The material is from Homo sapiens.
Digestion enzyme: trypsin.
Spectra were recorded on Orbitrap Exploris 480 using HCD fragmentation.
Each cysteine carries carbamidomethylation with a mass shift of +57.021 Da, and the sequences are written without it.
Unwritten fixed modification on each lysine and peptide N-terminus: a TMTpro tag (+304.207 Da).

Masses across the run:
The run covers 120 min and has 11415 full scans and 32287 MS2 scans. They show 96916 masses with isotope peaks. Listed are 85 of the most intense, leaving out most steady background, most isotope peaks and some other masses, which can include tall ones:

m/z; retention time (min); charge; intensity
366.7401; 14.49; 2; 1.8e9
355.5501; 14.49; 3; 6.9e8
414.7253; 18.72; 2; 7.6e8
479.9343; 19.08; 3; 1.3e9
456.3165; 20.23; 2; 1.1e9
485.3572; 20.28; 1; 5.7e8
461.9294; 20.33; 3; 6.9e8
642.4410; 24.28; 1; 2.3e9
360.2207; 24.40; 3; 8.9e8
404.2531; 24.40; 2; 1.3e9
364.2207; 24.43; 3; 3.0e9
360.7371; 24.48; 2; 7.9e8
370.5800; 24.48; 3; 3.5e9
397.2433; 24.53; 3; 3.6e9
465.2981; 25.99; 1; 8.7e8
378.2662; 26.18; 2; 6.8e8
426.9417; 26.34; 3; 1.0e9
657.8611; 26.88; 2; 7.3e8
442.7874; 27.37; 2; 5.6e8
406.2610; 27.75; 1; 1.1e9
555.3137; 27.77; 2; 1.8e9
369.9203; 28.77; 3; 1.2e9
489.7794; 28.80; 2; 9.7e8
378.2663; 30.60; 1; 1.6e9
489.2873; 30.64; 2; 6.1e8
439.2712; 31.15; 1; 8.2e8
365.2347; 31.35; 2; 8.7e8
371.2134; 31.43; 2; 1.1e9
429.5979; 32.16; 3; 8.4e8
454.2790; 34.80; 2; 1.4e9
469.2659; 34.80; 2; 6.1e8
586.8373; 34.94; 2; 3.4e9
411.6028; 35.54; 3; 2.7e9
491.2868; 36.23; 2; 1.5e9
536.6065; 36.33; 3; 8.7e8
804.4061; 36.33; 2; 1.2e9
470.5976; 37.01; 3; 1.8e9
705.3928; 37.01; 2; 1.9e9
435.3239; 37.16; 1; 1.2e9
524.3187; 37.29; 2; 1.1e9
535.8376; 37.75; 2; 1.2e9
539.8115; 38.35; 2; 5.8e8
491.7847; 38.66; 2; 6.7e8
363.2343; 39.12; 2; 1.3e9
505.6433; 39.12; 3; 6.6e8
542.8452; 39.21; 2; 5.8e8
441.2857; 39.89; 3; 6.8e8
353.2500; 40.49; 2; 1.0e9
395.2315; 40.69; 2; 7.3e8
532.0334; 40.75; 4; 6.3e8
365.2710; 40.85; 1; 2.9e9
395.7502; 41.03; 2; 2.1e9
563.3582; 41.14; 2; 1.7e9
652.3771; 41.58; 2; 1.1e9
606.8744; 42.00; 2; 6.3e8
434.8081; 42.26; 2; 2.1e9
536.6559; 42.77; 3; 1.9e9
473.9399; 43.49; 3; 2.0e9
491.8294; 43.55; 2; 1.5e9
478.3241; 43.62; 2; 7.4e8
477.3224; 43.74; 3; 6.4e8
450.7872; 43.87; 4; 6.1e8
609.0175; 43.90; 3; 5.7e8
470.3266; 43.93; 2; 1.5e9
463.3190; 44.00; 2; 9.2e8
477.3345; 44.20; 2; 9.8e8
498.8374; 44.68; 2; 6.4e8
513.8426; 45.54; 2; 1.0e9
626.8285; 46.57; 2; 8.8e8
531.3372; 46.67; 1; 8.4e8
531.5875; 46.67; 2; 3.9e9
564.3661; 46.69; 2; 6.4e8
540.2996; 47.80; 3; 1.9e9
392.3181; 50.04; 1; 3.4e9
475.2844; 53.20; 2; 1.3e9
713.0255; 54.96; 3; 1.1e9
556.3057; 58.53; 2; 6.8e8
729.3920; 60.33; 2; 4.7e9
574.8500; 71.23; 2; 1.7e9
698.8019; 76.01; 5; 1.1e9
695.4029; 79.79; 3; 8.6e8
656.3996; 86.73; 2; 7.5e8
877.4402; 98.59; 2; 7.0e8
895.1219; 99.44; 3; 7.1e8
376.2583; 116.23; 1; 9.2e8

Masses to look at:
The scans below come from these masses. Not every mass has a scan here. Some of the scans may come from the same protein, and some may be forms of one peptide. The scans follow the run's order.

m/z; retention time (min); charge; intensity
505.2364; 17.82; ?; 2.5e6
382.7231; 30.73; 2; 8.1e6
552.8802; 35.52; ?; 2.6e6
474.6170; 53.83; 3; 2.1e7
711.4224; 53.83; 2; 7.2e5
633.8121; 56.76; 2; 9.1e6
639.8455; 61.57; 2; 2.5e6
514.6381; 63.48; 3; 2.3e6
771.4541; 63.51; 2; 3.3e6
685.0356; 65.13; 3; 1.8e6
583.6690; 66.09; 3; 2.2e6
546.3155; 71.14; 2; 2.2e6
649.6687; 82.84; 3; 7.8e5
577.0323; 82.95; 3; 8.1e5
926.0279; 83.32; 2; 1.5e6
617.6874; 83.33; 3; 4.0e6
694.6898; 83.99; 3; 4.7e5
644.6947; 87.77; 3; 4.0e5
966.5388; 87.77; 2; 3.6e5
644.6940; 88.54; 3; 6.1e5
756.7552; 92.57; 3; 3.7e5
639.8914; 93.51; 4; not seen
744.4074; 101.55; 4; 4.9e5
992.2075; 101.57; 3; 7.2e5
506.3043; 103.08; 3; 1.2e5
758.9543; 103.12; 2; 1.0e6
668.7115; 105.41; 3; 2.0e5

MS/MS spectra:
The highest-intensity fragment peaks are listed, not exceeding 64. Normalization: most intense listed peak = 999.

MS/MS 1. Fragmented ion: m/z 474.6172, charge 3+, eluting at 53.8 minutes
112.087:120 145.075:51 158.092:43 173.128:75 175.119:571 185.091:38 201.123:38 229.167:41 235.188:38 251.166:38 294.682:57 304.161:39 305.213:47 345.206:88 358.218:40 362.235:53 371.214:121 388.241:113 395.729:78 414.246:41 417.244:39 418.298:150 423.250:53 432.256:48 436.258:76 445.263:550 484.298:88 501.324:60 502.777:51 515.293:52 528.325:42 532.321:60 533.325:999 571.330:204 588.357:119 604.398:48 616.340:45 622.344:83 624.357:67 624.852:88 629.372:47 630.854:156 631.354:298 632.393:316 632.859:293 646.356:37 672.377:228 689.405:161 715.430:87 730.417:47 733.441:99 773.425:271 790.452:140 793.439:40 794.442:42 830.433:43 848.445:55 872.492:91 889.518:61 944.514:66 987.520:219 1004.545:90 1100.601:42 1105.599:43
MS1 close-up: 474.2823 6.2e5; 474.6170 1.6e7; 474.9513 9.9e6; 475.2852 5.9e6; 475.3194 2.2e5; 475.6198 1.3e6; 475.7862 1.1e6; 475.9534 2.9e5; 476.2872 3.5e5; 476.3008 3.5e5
Peak assignments: {"175.119": "y1 +R", "388.241": "y3 +GR", "501.324": "y4 +I", "251.166": "y4++", "588.357": "y5 +S", "294.682": "y5++", "689.405": "y6 +T", "345.206": "y6++", "790.452": "y7 +T", "395.729": "y7++", "889.518": "y8 +V", "445.263": "y8++", "1004.545": "y9 +D", "502.777": "y9++", "418.298": "b1 +L", "533.325": "b2 +D", "632.393": "b3 +V", "733.441": "b4 +T", "158.092": "y1-NH3", "371.214": "y3-NH3", "484.298": "y4-NH3", "571.330": "y5-NH3", "672.377": "y6-NH3", "773.425": "y7-NH3", "872.492": "y8-NH3", "436.258": "y8-H2O++", "987.520": "y9-NH3", "715.430": "b4-H2O", "604.398": "a3", "173.128": "int VT-CO", "201.123": "int VT", "414.246": "int SIGR", "112.087": "Imm-R-NH3", "305.213": "whole tag"}
Possible identities:
1) LDVTTSIGRR (0.99)

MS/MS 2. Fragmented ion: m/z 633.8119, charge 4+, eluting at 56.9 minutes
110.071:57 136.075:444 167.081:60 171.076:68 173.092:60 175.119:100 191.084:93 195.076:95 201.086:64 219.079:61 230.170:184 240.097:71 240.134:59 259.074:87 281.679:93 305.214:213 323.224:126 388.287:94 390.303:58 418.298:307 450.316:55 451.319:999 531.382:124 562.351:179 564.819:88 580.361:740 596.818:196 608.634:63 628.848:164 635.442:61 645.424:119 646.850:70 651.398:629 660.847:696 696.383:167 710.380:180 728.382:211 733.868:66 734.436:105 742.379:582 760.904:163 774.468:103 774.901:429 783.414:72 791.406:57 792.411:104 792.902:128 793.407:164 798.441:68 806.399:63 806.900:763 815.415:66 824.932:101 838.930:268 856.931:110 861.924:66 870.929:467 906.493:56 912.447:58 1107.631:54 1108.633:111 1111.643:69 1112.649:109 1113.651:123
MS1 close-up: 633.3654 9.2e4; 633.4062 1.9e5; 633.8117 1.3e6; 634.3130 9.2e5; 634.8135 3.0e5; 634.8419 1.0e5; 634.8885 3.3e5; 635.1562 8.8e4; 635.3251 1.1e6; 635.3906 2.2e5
Peak assignments: none made
Possible identities: unknown

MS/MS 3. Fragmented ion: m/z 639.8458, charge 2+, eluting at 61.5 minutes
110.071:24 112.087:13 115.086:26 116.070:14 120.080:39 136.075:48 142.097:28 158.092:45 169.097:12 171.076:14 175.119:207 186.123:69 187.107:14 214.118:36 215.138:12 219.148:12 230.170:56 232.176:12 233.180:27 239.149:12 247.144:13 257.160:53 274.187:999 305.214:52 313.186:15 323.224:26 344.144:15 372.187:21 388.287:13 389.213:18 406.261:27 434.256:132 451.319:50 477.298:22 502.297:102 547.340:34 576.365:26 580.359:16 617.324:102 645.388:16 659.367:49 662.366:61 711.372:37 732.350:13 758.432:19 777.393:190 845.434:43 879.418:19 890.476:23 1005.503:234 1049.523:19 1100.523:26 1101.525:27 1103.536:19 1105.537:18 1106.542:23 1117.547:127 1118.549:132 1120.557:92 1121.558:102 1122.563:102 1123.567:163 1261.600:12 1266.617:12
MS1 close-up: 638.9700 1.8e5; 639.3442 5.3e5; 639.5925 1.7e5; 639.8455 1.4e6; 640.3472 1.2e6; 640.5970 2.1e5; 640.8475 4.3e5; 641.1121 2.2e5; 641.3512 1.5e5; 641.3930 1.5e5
Peak assignments: {"175.119": "y1 +R", "274.187": "y2 +V", "389.213": "y3 +D", "502.297": "y4 +I", "617.324": "y5 +D", "732.350": "y6 +D", "845.434": "y7 +I", "434.256": "b1 +Q[Deamidated]", "547.340": "b2 +I", "662.366": "b3 +D", "777.393": "b4 +D", "890.476": "b5 +I", "1005.503": "b6 +D", "158.092": "y1-NH3", "257.160": "y2-NH3", "372.187": "y3-NH3", "406.261": "a1", "344.144": "int IDD", "112.087": "Imm-R-NH3", "305.214": "whole tag"}
Possible identities:
1) Q[Deamidated]IDDIDVR (0.99)

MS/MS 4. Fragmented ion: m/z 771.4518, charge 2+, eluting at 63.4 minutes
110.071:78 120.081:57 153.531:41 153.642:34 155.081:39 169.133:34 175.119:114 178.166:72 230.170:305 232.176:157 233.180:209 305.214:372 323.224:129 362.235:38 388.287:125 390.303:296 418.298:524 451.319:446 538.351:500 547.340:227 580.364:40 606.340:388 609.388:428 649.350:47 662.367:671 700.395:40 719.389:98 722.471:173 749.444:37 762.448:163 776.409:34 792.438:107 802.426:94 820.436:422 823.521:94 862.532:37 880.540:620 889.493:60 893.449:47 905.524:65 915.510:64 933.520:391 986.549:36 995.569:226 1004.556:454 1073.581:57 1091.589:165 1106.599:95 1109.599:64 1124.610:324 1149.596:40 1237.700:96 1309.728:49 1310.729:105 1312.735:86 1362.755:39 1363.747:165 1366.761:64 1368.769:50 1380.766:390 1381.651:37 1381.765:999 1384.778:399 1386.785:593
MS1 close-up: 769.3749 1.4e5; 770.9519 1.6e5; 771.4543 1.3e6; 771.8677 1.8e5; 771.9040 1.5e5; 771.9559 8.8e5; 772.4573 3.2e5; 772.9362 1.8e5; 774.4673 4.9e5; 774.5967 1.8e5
Peak assignments: {"451.319": "y1 +K", "538.351": "y2 +S", "609.388": "y3 +A", "722.471": "y4 +L", "823.521": "y5 +T", "880.540": "y6 +G", "995.569": "y7 +D", "1124.610": "y8 +E", "418.298": "b1 +I", "547.340": "b2 +E", "662.367": "b3 +D", "719.389": "b4 +G", "820.436": "b5 +T", "933.520": "b6 +L", "1004.556": "b7 +A", "1091.589": "b8 +S", "862.532": "y6-H2O", "1106.599": "y8-H2O", "802.426": "b5-H2O", "915.510": "b6-H2O", "986.549": "b7-H2O", "1073.581": "b8-H2O", "390.303": "a1", "792.438": "a5", "905.524": "a6", "762.448": "p-H2O++", "305.214": "whole tag"}
Possible identities:
1) IEDGTLASK (0.99)

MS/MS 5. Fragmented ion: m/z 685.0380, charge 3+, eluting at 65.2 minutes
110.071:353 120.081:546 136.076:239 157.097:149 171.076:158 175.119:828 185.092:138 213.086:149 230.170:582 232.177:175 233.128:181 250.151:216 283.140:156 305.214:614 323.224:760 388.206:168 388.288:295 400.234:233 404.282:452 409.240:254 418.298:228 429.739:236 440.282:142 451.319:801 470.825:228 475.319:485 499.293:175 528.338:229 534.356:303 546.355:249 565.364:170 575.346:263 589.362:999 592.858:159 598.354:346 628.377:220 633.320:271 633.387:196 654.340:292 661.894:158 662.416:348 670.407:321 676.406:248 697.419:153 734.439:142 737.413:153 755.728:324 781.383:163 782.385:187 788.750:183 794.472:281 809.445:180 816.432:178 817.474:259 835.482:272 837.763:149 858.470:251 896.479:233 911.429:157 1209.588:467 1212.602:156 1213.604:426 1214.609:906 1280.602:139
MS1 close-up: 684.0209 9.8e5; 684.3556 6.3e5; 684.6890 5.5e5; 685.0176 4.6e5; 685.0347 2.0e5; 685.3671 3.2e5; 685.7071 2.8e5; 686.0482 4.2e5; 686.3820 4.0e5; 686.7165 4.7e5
Peak assignments: {"451.319": "y1 +K", "598.354": "y2 +M[Oxidation]", "858.470": "y4 +PY", "429.739": "y4++", "418.298": "b1 +L", "546.355": "b2 +Q", "633.387": "b3 +S", "734.439": "b4 +T", "835.482": "b5 +T", "534.356": "y2-CH4SO", "697.419": "y3-CH4SO", "794.472": "y4-CH4SO", "817.474": "b5-H2O", "136.076": "Imm-Y", "305.214": "whole tag"}
Possible identities:
1) LQSTTVM[Oxidation]NPYM[Oxidation]K (0.99)

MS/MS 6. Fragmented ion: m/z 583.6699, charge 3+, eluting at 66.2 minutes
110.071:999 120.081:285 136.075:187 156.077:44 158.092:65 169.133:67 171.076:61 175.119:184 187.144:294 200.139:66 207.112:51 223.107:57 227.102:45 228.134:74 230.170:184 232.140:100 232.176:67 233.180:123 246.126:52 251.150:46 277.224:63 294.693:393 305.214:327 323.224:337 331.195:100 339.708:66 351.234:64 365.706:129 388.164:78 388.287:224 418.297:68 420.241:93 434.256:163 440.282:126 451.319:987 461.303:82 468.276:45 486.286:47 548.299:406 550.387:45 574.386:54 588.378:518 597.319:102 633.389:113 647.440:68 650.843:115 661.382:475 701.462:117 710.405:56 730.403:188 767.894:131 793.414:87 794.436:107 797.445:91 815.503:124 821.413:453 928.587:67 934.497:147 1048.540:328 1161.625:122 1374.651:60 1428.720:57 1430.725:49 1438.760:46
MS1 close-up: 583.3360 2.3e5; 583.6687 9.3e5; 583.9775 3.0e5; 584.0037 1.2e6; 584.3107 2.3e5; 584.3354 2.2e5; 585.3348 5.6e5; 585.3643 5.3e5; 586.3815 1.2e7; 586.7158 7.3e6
Peak assignments: {"451.319": "y1 +K", "588.378": "y2 +H", "294.693": "y2++", "701.462": "y3 +L", "351.234": "y3++", "815.503": "y4 +N", "928.587": "y5 +L", "434.256": "b1 +E", "548.299": "b2 +N", "661.382": "b3 +L", "821.413": "b4 +C", "934.497": "b5 +L", "1048.540": "b6 +N", "1161.625": "b7 +L", "633.389": "a3", "793.414": "a4", "200.139": "int NL-CO", "228.134": "int NL", "251.150": "int LH", "388.164": "int NLC", "110.071": "Imm-H", "305.214": "whole tag"}
Possible identities:
1) ENLCLNLHK (0.99)

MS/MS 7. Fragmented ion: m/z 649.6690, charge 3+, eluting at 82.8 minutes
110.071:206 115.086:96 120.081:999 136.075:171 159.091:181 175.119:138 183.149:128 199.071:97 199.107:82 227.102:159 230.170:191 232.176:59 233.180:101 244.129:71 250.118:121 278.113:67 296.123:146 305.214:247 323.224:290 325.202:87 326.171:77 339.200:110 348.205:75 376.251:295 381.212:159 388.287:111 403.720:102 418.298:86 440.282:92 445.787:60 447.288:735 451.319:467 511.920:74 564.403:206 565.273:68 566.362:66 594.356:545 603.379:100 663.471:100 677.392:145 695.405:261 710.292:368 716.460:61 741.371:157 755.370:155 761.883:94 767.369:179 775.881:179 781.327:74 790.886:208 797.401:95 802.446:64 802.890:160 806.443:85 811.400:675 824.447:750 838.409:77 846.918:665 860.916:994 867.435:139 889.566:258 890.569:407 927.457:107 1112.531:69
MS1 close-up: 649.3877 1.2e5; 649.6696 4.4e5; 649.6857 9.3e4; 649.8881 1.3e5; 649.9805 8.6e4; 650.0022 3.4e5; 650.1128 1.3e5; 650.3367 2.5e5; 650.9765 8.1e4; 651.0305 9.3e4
Peak assignments: none made
Possible identities: no reliable match

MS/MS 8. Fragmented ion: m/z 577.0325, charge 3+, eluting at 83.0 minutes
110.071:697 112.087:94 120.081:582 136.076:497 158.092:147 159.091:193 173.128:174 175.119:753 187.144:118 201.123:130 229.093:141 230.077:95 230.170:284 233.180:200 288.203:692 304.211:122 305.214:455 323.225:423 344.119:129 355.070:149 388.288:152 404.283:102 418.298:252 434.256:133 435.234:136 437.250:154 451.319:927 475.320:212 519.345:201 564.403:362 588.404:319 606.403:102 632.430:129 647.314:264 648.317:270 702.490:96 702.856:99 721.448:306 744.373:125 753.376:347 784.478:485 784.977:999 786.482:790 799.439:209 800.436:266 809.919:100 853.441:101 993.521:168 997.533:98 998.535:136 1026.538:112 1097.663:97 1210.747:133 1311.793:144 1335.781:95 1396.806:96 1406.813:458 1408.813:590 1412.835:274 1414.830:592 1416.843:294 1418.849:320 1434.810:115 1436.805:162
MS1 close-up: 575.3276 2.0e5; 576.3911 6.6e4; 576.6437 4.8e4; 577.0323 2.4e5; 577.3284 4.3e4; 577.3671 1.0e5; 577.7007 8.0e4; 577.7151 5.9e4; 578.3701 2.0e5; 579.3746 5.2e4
Peak assignments: {"175.119": "y1 +R", "288.203": "y2 +L", "1097.663": "y6", "1210.747": "y7 +I", "1311.793": "y8 +T", "418.298": "b1 +L", "519.345": "b2 +T", "632.430": "b3 +I", "606.403": "b5++ +FK", "721.448": "b7++ +TE", "158.092": "y1-NH3", "112.087": "Imm-R-NH3", "120.081": "Imm-F", "305.214": "whole tag"}
Possible identities:
1) LTIFKTELR (0.99)

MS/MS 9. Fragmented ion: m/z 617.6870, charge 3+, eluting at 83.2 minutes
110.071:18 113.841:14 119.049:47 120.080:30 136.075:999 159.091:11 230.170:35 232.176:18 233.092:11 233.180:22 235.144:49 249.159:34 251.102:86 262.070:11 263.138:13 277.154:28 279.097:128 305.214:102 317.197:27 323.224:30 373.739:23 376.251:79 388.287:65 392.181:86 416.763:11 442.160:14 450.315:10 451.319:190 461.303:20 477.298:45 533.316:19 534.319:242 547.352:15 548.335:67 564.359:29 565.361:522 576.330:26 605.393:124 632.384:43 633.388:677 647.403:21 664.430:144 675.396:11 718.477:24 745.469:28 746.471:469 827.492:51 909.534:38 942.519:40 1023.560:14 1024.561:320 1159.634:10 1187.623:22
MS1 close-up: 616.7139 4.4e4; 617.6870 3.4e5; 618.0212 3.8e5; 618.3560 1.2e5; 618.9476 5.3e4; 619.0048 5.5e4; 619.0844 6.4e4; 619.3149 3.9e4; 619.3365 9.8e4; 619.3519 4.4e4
Peak assignments: {"451.319": "y1 +K", "565.361": "y2 +N", "664.430": "y3 +V", "827.492": "y4 +Y", "942.519": "y5 +D", "376.251": "b1 +A", "477.298": "b2 +T", "534.319": "b3 +G", "633.388": "b4 +V", "746.471": "b5 +L", "909.534": "b6 +Y", "1024.561": "b7 +D", "1187.623": "b8 +Y", "547.352": "y2-H2O", "548.335": "y2-NH3", "647.403": "y3-NH3", "605.393": "a4", "718.477": "a5", "1159.634": "a8", "235.144": "int YV-CO", "249.159": "int LY-CO", "251.102": "int YD-CO", "263.138": "int YV", "277.154": "int LY", "279.097": "int YD", "392.181": "int LYD", "442.160": "int YDY", "136.075": "Imm-Y", "305.214": "whole tag"}
Possible identities:
1) ATGVLYDYVNK (0.99)

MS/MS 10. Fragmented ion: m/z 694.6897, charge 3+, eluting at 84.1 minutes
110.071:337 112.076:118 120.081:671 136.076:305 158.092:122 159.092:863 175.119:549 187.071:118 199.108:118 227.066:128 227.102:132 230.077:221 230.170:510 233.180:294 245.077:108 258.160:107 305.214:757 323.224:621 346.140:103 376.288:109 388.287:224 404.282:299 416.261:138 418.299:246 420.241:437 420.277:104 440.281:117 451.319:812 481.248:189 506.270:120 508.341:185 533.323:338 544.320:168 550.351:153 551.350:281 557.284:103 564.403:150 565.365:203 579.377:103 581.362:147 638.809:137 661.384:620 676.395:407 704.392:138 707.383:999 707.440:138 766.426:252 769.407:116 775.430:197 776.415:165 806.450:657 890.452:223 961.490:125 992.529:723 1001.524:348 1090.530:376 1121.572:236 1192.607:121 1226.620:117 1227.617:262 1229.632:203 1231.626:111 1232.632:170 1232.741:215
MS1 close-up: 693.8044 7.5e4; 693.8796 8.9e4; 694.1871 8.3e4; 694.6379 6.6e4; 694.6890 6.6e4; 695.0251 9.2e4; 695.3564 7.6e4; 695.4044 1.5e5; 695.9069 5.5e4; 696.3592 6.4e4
Peak assignments: {"175.119": "y1 +R", "416.261": "y4 +GAI", "544.320": "y5 +Q", "707.383": "y6 +Y", "806.450": "y7 +V", "992.529": "y8 +W", "1121.572": "y9 +E", "1192.607": "y10 +A", "420.241": "b1 +N[Deamidated]", "533.323": "b2 +L", "661.384": "b3 +Q", "775.430": "b4 +N", "890.452": "b5 +N[Deamidated]", "961.490": "b6 +A", "1090.530": "b7 +E", "158.092": "y1-NH3", "187.071": "int N[Deamidated]A", "230.077": "int NN[Deamidated]", "136.076": "Imm-Y", "159.092": "Imm-W", "305.214": "whole tag"}
Possible identities:
1) N[Deamidated]LQNN[Deamidated]AEWVYQGAIR (0.55)
2) N[Deamidated]LQN[Deamidated]NAEWVYQGAIR (0.40)

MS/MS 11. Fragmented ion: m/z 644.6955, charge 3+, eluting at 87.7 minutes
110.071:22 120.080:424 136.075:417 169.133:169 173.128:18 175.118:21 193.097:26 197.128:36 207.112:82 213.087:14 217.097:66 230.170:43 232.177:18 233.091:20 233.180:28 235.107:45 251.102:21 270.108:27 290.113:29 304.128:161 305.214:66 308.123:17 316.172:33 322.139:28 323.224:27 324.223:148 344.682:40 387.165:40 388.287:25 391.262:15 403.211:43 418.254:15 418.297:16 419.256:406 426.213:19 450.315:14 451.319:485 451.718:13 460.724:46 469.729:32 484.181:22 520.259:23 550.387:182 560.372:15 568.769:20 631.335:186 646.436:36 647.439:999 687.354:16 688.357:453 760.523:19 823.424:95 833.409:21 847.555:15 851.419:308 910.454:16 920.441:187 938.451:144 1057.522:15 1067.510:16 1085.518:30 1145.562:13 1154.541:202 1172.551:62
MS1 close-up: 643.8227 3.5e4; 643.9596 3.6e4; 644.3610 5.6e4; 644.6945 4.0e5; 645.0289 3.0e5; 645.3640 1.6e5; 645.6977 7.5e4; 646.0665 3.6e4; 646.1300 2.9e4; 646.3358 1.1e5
Peak assignments: {"451.319": "y1 +K", "550.387": "y2 +V", "647.439": "y3 +P", "324.223": "y3++", "760.523": "y4 +I", "847.555": "y5 +S", "419.256": "b1 +N", "631.335": "b3 +PN[Deamidated]", "688.357": "b4 +G", "851.419": "b5 +Y", "938.451": "b6 +S", "1085.518": "b7 +F", "1172.551": "b8 +S", "833.409": "b5-H2O", "920.441": "b6-H2O", "1067.510": "b7-H2O", "1154.541": "b8-H2O", "391.262": "a1", "823.424": "a5", "910.454": "a6", "1057.522": "a7", "169.133": "int PV-CO", "197.128": "int PV", "207.112": "int SF-CO", "213.087": "int PN[Deamidated]", "217.097": "int SF-H2O", "233.091": "int YS-H2O", "235.107": "int SF", "251.102": "int YS", "270.108": "int PN[Deamidated]G", "290.113": "int GYS-H2O", "304.128": "int SFS-H2O", "308.123": "int GYS", "322.139": "int SFS", "120.080": "Imm-F", "136.075": "Imm-Y", "305.214": "whole tag"}
Possible identities:
1) NPN[Deamidated]GYSFSIPVK (0.95)

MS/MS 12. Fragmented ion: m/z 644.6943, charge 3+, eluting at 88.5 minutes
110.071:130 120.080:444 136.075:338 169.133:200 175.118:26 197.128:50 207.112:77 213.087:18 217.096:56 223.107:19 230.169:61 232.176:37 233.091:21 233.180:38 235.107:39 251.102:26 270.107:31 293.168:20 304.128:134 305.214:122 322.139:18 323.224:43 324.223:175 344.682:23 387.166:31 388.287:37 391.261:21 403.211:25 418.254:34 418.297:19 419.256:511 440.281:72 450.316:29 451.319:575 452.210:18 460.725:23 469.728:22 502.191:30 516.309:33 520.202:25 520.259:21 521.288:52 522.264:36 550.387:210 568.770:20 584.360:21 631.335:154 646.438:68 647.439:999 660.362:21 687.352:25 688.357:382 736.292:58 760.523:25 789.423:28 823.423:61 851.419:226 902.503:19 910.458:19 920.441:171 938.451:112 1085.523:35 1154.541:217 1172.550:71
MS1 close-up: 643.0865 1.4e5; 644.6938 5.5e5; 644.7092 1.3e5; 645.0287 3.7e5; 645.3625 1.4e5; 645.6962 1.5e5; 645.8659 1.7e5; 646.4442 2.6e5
The same precursor as scan 11. Recurring here: that scan's b6, b7, b8, y1, y2, y3, y3++ and y4.
Peak assignments: {"451.319": "y1 +K", "550.387": "y2 +V", "647.439": "y3 +P", "324.223": "y3++", "760.523": "y4 +I", "419.256": "b1 +N", "516.309": "b2 +P", "631.335": "b3 +N[Deamidated]", "688.357": "b4 +G", "851.419": "b5 +Y", "938.451": "b6 +S", "1085.523": "b7 +F", "1172.550": "b8 +S", "920.441": "b6-H2O", "1154.541": "b8-H2O", "391.261": "a1", "660.362": "a4", "823.423": "a5", "910.458": "a6", "169.133": "int PV-CO", "197.128": "int PV", "207.112": "int SF-CO", "213.087": "int PN[Deamidated]", "217.096": "int SF-H2O", "223.107": "int YS-CO", "233.091": "int YS-H2O", "235.107": "int SF", "251.102": "int YS", "270.107": "int PN[Deamidated]G", "304.128": "int SFS-H2O", "322.139": "int SFS", "520.202": "int PN[Deamidated]GYS", "120.080": "Imm-F", "136.075": "Imm-Y", "305.214": "whole tag"}
Possible identities:
1) NPN[Deamidated]GYSFSIPVK (0.99)

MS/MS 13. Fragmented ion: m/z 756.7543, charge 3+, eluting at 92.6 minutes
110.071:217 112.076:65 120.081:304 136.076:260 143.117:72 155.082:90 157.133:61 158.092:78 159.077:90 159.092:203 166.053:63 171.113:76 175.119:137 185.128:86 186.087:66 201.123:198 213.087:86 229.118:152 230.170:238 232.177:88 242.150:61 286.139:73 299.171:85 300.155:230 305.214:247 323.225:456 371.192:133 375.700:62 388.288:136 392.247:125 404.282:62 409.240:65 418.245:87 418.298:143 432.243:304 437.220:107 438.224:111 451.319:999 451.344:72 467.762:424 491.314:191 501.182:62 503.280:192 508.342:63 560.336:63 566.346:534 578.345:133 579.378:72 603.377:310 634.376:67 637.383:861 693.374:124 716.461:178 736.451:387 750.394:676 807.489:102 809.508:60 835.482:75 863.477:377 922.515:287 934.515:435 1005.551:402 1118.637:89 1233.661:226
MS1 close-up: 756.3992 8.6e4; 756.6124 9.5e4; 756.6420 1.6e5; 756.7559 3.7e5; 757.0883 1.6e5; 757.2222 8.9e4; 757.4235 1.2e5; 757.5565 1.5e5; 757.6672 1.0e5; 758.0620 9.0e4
Peak assignments: {"451.319": "y1 +K", "566.346": "y2 +N[Deamidated]", "637.383": "y3 +A", "736.451": "y4 +V", "807.489": "y5 +A", "922.515": "y6 +N[Deamidated]", "392.247": "b1 +S", "491.314": "b2 +V", "578.345": "b3 +S", "693.374": "b4 +D", "750.394": "b5 +G", "863.477": "b6 +I", "934.515": "b7 +A", "1005.551": "b8 +A", "1118.637": "b9 +L", "1233.661": "b10 +D", "560.336": "b3-H2O", "835.482": "a6", "143.117": "int GI-CO", "157.133": "int IA-CO", "171.113": "int GI", "185.128": "int IA", "201.123": "int LD-CO", "229.118": "int LD", "242.150": "int GIA", "286.139": "int DGI", "300.155": "int ALD", "371.192": "int AALD", "305.214": "whole tag"}
Possible identities:
1) SVSDGIAALDLN[Deamidated]AVAN[Deamidated]K (0.99)

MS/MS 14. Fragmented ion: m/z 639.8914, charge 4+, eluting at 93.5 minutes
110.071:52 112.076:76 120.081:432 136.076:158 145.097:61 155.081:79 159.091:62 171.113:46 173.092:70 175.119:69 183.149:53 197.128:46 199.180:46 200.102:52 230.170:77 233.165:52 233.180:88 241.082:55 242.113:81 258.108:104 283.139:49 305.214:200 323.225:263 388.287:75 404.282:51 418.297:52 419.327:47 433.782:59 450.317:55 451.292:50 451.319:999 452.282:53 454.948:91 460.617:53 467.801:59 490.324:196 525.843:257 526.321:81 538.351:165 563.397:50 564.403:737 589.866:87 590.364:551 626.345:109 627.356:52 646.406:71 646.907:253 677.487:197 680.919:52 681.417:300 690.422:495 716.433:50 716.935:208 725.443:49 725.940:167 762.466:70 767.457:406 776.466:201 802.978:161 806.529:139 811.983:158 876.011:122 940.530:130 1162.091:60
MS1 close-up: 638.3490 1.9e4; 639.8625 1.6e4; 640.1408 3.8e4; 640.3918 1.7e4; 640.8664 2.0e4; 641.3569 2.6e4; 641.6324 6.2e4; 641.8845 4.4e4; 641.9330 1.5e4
Peak assignments: {"451.319": "y1 +K", "564.403": "y2 +I", "677.487": "y3 +I", "806.529": "y4 +E", "467.801": "y5++ +Q", "433.782": "b2++ +EK", "490.324": "b3++ +I", "525.843": "b4++ +A", "590.364": "b5++ +E", "646.907": "b6++ +L", "690.422": "b7++ +S", "725.940": "b8++ +A", "776.466": "b9++ +T", "811.983": "b10++ +A", "876.011": "b11++ +Q", "940.530": "b12++ +E", "681.417": "b7-H2O++", "716.935": "b8-H2O++", "767.457": "b9-H2O++", "802.978": "b10-H2O++", "145.097": "int AT-CO", "155.081": "int AT-H2O", "173.092": "int AT", "200.102": "int AQ", "258.108": "int QE", "305.214": "whole tag"}
Possible identities:
1) EKIAELSATAQEIIK (0.98)

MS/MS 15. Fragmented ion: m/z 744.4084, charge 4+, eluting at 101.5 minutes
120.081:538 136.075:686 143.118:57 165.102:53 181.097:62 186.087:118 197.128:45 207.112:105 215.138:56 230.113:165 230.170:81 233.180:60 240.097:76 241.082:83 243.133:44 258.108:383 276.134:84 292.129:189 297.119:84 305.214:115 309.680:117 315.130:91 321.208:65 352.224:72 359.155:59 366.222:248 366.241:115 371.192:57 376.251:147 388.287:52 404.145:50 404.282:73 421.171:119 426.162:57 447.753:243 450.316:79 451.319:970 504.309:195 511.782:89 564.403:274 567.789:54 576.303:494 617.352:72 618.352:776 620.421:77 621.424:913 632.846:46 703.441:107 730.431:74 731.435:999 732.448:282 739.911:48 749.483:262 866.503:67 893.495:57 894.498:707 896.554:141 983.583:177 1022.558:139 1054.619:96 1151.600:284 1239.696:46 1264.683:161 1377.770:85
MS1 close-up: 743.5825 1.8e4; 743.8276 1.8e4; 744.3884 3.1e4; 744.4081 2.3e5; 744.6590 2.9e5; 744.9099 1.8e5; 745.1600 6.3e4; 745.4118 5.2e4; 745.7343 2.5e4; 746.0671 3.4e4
Peak assignments: {"451.319": "y1 +K", "564.403": "y2 +L", "621.424": "y3 +G", "749.483": "y4 +Q", "896.554": "y5 +F", "983.583": "y6 +S", "1054.619": "y7 +A", "1239.696": "y9 +GQ", "376.251": "b1 +A", "504.309": "b2 +Q", "618.352": "b3 +N", "731.435": "b4 +L", "894.498": "b5 +Y", "1022.558": "b6 +Q", "1151.600": "b7 +E", "1264.683": "b8 +L", "1377.770": "b9 +L", "703.441": "a4", "866.503": "a5", "739.911": "p-H2O++++", "186.087": "int GQ", "197.128": "int LT-H2O", "215.138": "int LT", "230.113": "int TQ", "240.097": "int QE-H2O", "243.133": "int EL", "258.108": "int QE", "276.134": "int FQ", "292.129": "int YQ", "297.119": "int QEG-H2O", "315.130": "int QEG", "359.155": "int TQE", "371.192": "int QEL", "421.171": "int YQE", "120.081": "Imm-F", "136.075": "Imm-Y", "305.214": "whole tag"}
Possible identities:
1) AQNLYQELLTQEGQASFQGLK (0.99)

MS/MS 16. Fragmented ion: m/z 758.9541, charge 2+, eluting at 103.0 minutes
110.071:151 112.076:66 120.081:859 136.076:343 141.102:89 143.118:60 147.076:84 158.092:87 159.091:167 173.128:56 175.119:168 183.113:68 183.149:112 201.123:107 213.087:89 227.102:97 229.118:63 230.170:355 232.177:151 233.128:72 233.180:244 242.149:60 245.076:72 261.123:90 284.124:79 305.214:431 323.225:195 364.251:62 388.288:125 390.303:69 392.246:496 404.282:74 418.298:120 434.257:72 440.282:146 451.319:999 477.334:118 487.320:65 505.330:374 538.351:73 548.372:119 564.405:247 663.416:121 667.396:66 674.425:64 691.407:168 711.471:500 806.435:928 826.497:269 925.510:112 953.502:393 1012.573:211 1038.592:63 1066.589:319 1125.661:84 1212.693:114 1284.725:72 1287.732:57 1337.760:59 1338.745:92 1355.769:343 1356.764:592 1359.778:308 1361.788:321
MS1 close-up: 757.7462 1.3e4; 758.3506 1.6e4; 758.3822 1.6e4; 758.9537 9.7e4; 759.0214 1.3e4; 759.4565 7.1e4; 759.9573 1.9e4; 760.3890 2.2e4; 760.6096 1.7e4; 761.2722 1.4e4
Peak assignments: {"451.319": "y1 +K", "564.405": "y2 +L", "711.471": "y3 +F", "826.497": "y4 +D", "1012.573": "y5 +W", "1125.661": "y6 +L", "392.246": "b1 +S", "505.330": "b2 +L", "691.407": "b3 +W", "806.435": "b4 +D", "953.502": "b5 +F", "1066.589": "b6 +L", "487.320": "b2-H2O", "364.251": "a1", "477.334": "a2", "663.416": "a3", "925.510": "a5", "1038.592": "a6", "120.081": "Imm-F", "159.091": "Imm-W", "305.214": "whole tag"}
Possible identities:
1) SLWDFLK (0.99)

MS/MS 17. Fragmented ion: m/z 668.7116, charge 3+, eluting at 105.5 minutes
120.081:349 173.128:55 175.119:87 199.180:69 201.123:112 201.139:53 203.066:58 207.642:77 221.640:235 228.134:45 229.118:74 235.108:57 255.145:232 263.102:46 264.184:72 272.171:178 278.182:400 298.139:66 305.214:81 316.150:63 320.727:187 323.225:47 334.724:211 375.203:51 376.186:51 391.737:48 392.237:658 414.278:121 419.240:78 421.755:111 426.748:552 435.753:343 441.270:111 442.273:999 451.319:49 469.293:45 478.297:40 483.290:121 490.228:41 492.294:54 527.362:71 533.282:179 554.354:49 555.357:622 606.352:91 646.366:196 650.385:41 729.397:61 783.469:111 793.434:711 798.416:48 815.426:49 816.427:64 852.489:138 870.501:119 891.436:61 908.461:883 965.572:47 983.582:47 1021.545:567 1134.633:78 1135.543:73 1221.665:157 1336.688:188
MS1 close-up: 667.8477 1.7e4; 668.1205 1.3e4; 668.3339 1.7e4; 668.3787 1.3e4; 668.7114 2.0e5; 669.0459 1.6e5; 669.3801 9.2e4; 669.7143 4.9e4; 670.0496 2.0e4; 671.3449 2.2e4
Peak assignments: {"175.119": "y1 +R", "272.171": "y2 +P", "419.240": "y3 +F", "533.282": "y4 +N", "646.366": "y5 +L", "793.434": "y6 +F", "908.461": "y7 +D", "1021.545": "y8 +I", "1134.633": "y9 +L", "1221.665": "y10 +S", "1336.688": "y11 +D", "442.273": "b1 +H", "221.640": "b1++", "555.357": "b2 +L", "278.182": "b2++", "334.724": "b3++ +I", "783.469": "b4 +D", "392.237": "b4++", "870.501": "b5 +S", "435.753": "b5++", "983.582": "b6 +L", "492.294": "b6++", "606.352": "b8++ +ID", "255.145": "y2-NH3", "891.436": "y7-NH3", "852.489": "b5-H2O", "426.748": "b5-H2O++", "965.572": "b6-H2O", "483.290": "b6-H2O++", "414.278": "a1", "527.362": "a2", "173.128": "int SL-CO", "201.123": "int SL", "203.066": "int DS", "228.134": "int LN", "229.118": "int ID", "235.108": "int DF-CO", "263.102": "int DF", "298.139": "int IDS-H2O", "316.150": "int IDS", "375.203": "int FLN", "376.186": "int IDF", "490.228": "int DFLN", "120.081": "Imm-F", "305.214": "whole tag"}
Possible identities:
1) HLIDSLIDFLNFPR (0.99)

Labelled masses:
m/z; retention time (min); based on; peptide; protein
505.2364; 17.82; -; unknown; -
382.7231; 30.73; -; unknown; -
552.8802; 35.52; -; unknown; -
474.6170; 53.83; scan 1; LDVTTSIGRR; APOB
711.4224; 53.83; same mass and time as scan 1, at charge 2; LDVTTSIGRR; APOB
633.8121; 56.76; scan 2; unknown; -
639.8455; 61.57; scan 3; Q[Deamidated]IDDIDVR; APOB
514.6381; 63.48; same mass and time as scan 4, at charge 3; IEDGTLASK; APOB
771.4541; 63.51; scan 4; IEDGTLASK; APOB
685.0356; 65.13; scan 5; LQSTTVM[Oxidation]NPYM[Oxidation]K; APOB
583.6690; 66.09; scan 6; ENLCLNLHK; APOB
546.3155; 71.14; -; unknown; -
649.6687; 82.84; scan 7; unknown; -
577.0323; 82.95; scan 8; LTIFKTELR; APOB
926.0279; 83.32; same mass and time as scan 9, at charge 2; ATGVLYDYVNK; APOB
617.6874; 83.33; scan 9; ATGVLYDYVNK; APOB
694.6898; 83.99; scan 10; N[Deamidated]LQNN[Deamidated]AEWVYQGAIR (site uncertain); APOB
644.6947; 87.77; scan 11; NPN[Deamidated]GYSFSIPVK; APOB
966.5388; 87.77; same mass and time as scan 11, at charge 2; NPN[Deamidated]GYSFSIPVK; APOB
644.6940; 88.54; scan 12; NPN[Deamidated]GYSFSIPVK; APOB
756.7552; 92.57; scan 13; SVSDGIAALDLN[Deamidated]AVAN[Deamidated]K; APOB
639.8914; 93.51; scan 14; EKIAELSATAQEIIK; APOB
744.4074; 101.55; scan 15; AQNLYQELLTQEGQASFQGLK; APOB
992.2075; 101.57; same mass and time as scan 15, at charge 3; AQNLYQELLTQEGQASFQGLK; APOB
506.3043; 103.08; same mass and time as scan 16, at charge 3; SLWDFLK; APOB
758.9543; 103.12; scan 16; SLWDFLK; APOB
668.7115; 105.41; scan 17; HLIDSLIDFLNFPR; APOB

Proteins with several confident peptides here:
- Scans 1, 3, 4, 5, 6, 8, 9, 10, 11, 12, 13, 14, 15, 16 and 17: 14 peptides of Apolipoprotein B-100 (APOB, P04114). These scans cover residues 3683-3699, 3713-3724, 3830-3846, 3936-3944, 4036-4044, 4077-4087, 4107-4129, 4148-4168, 4188-4201, 4350-4358, 4464-4478 and 4542-4553 of its 4563 residues.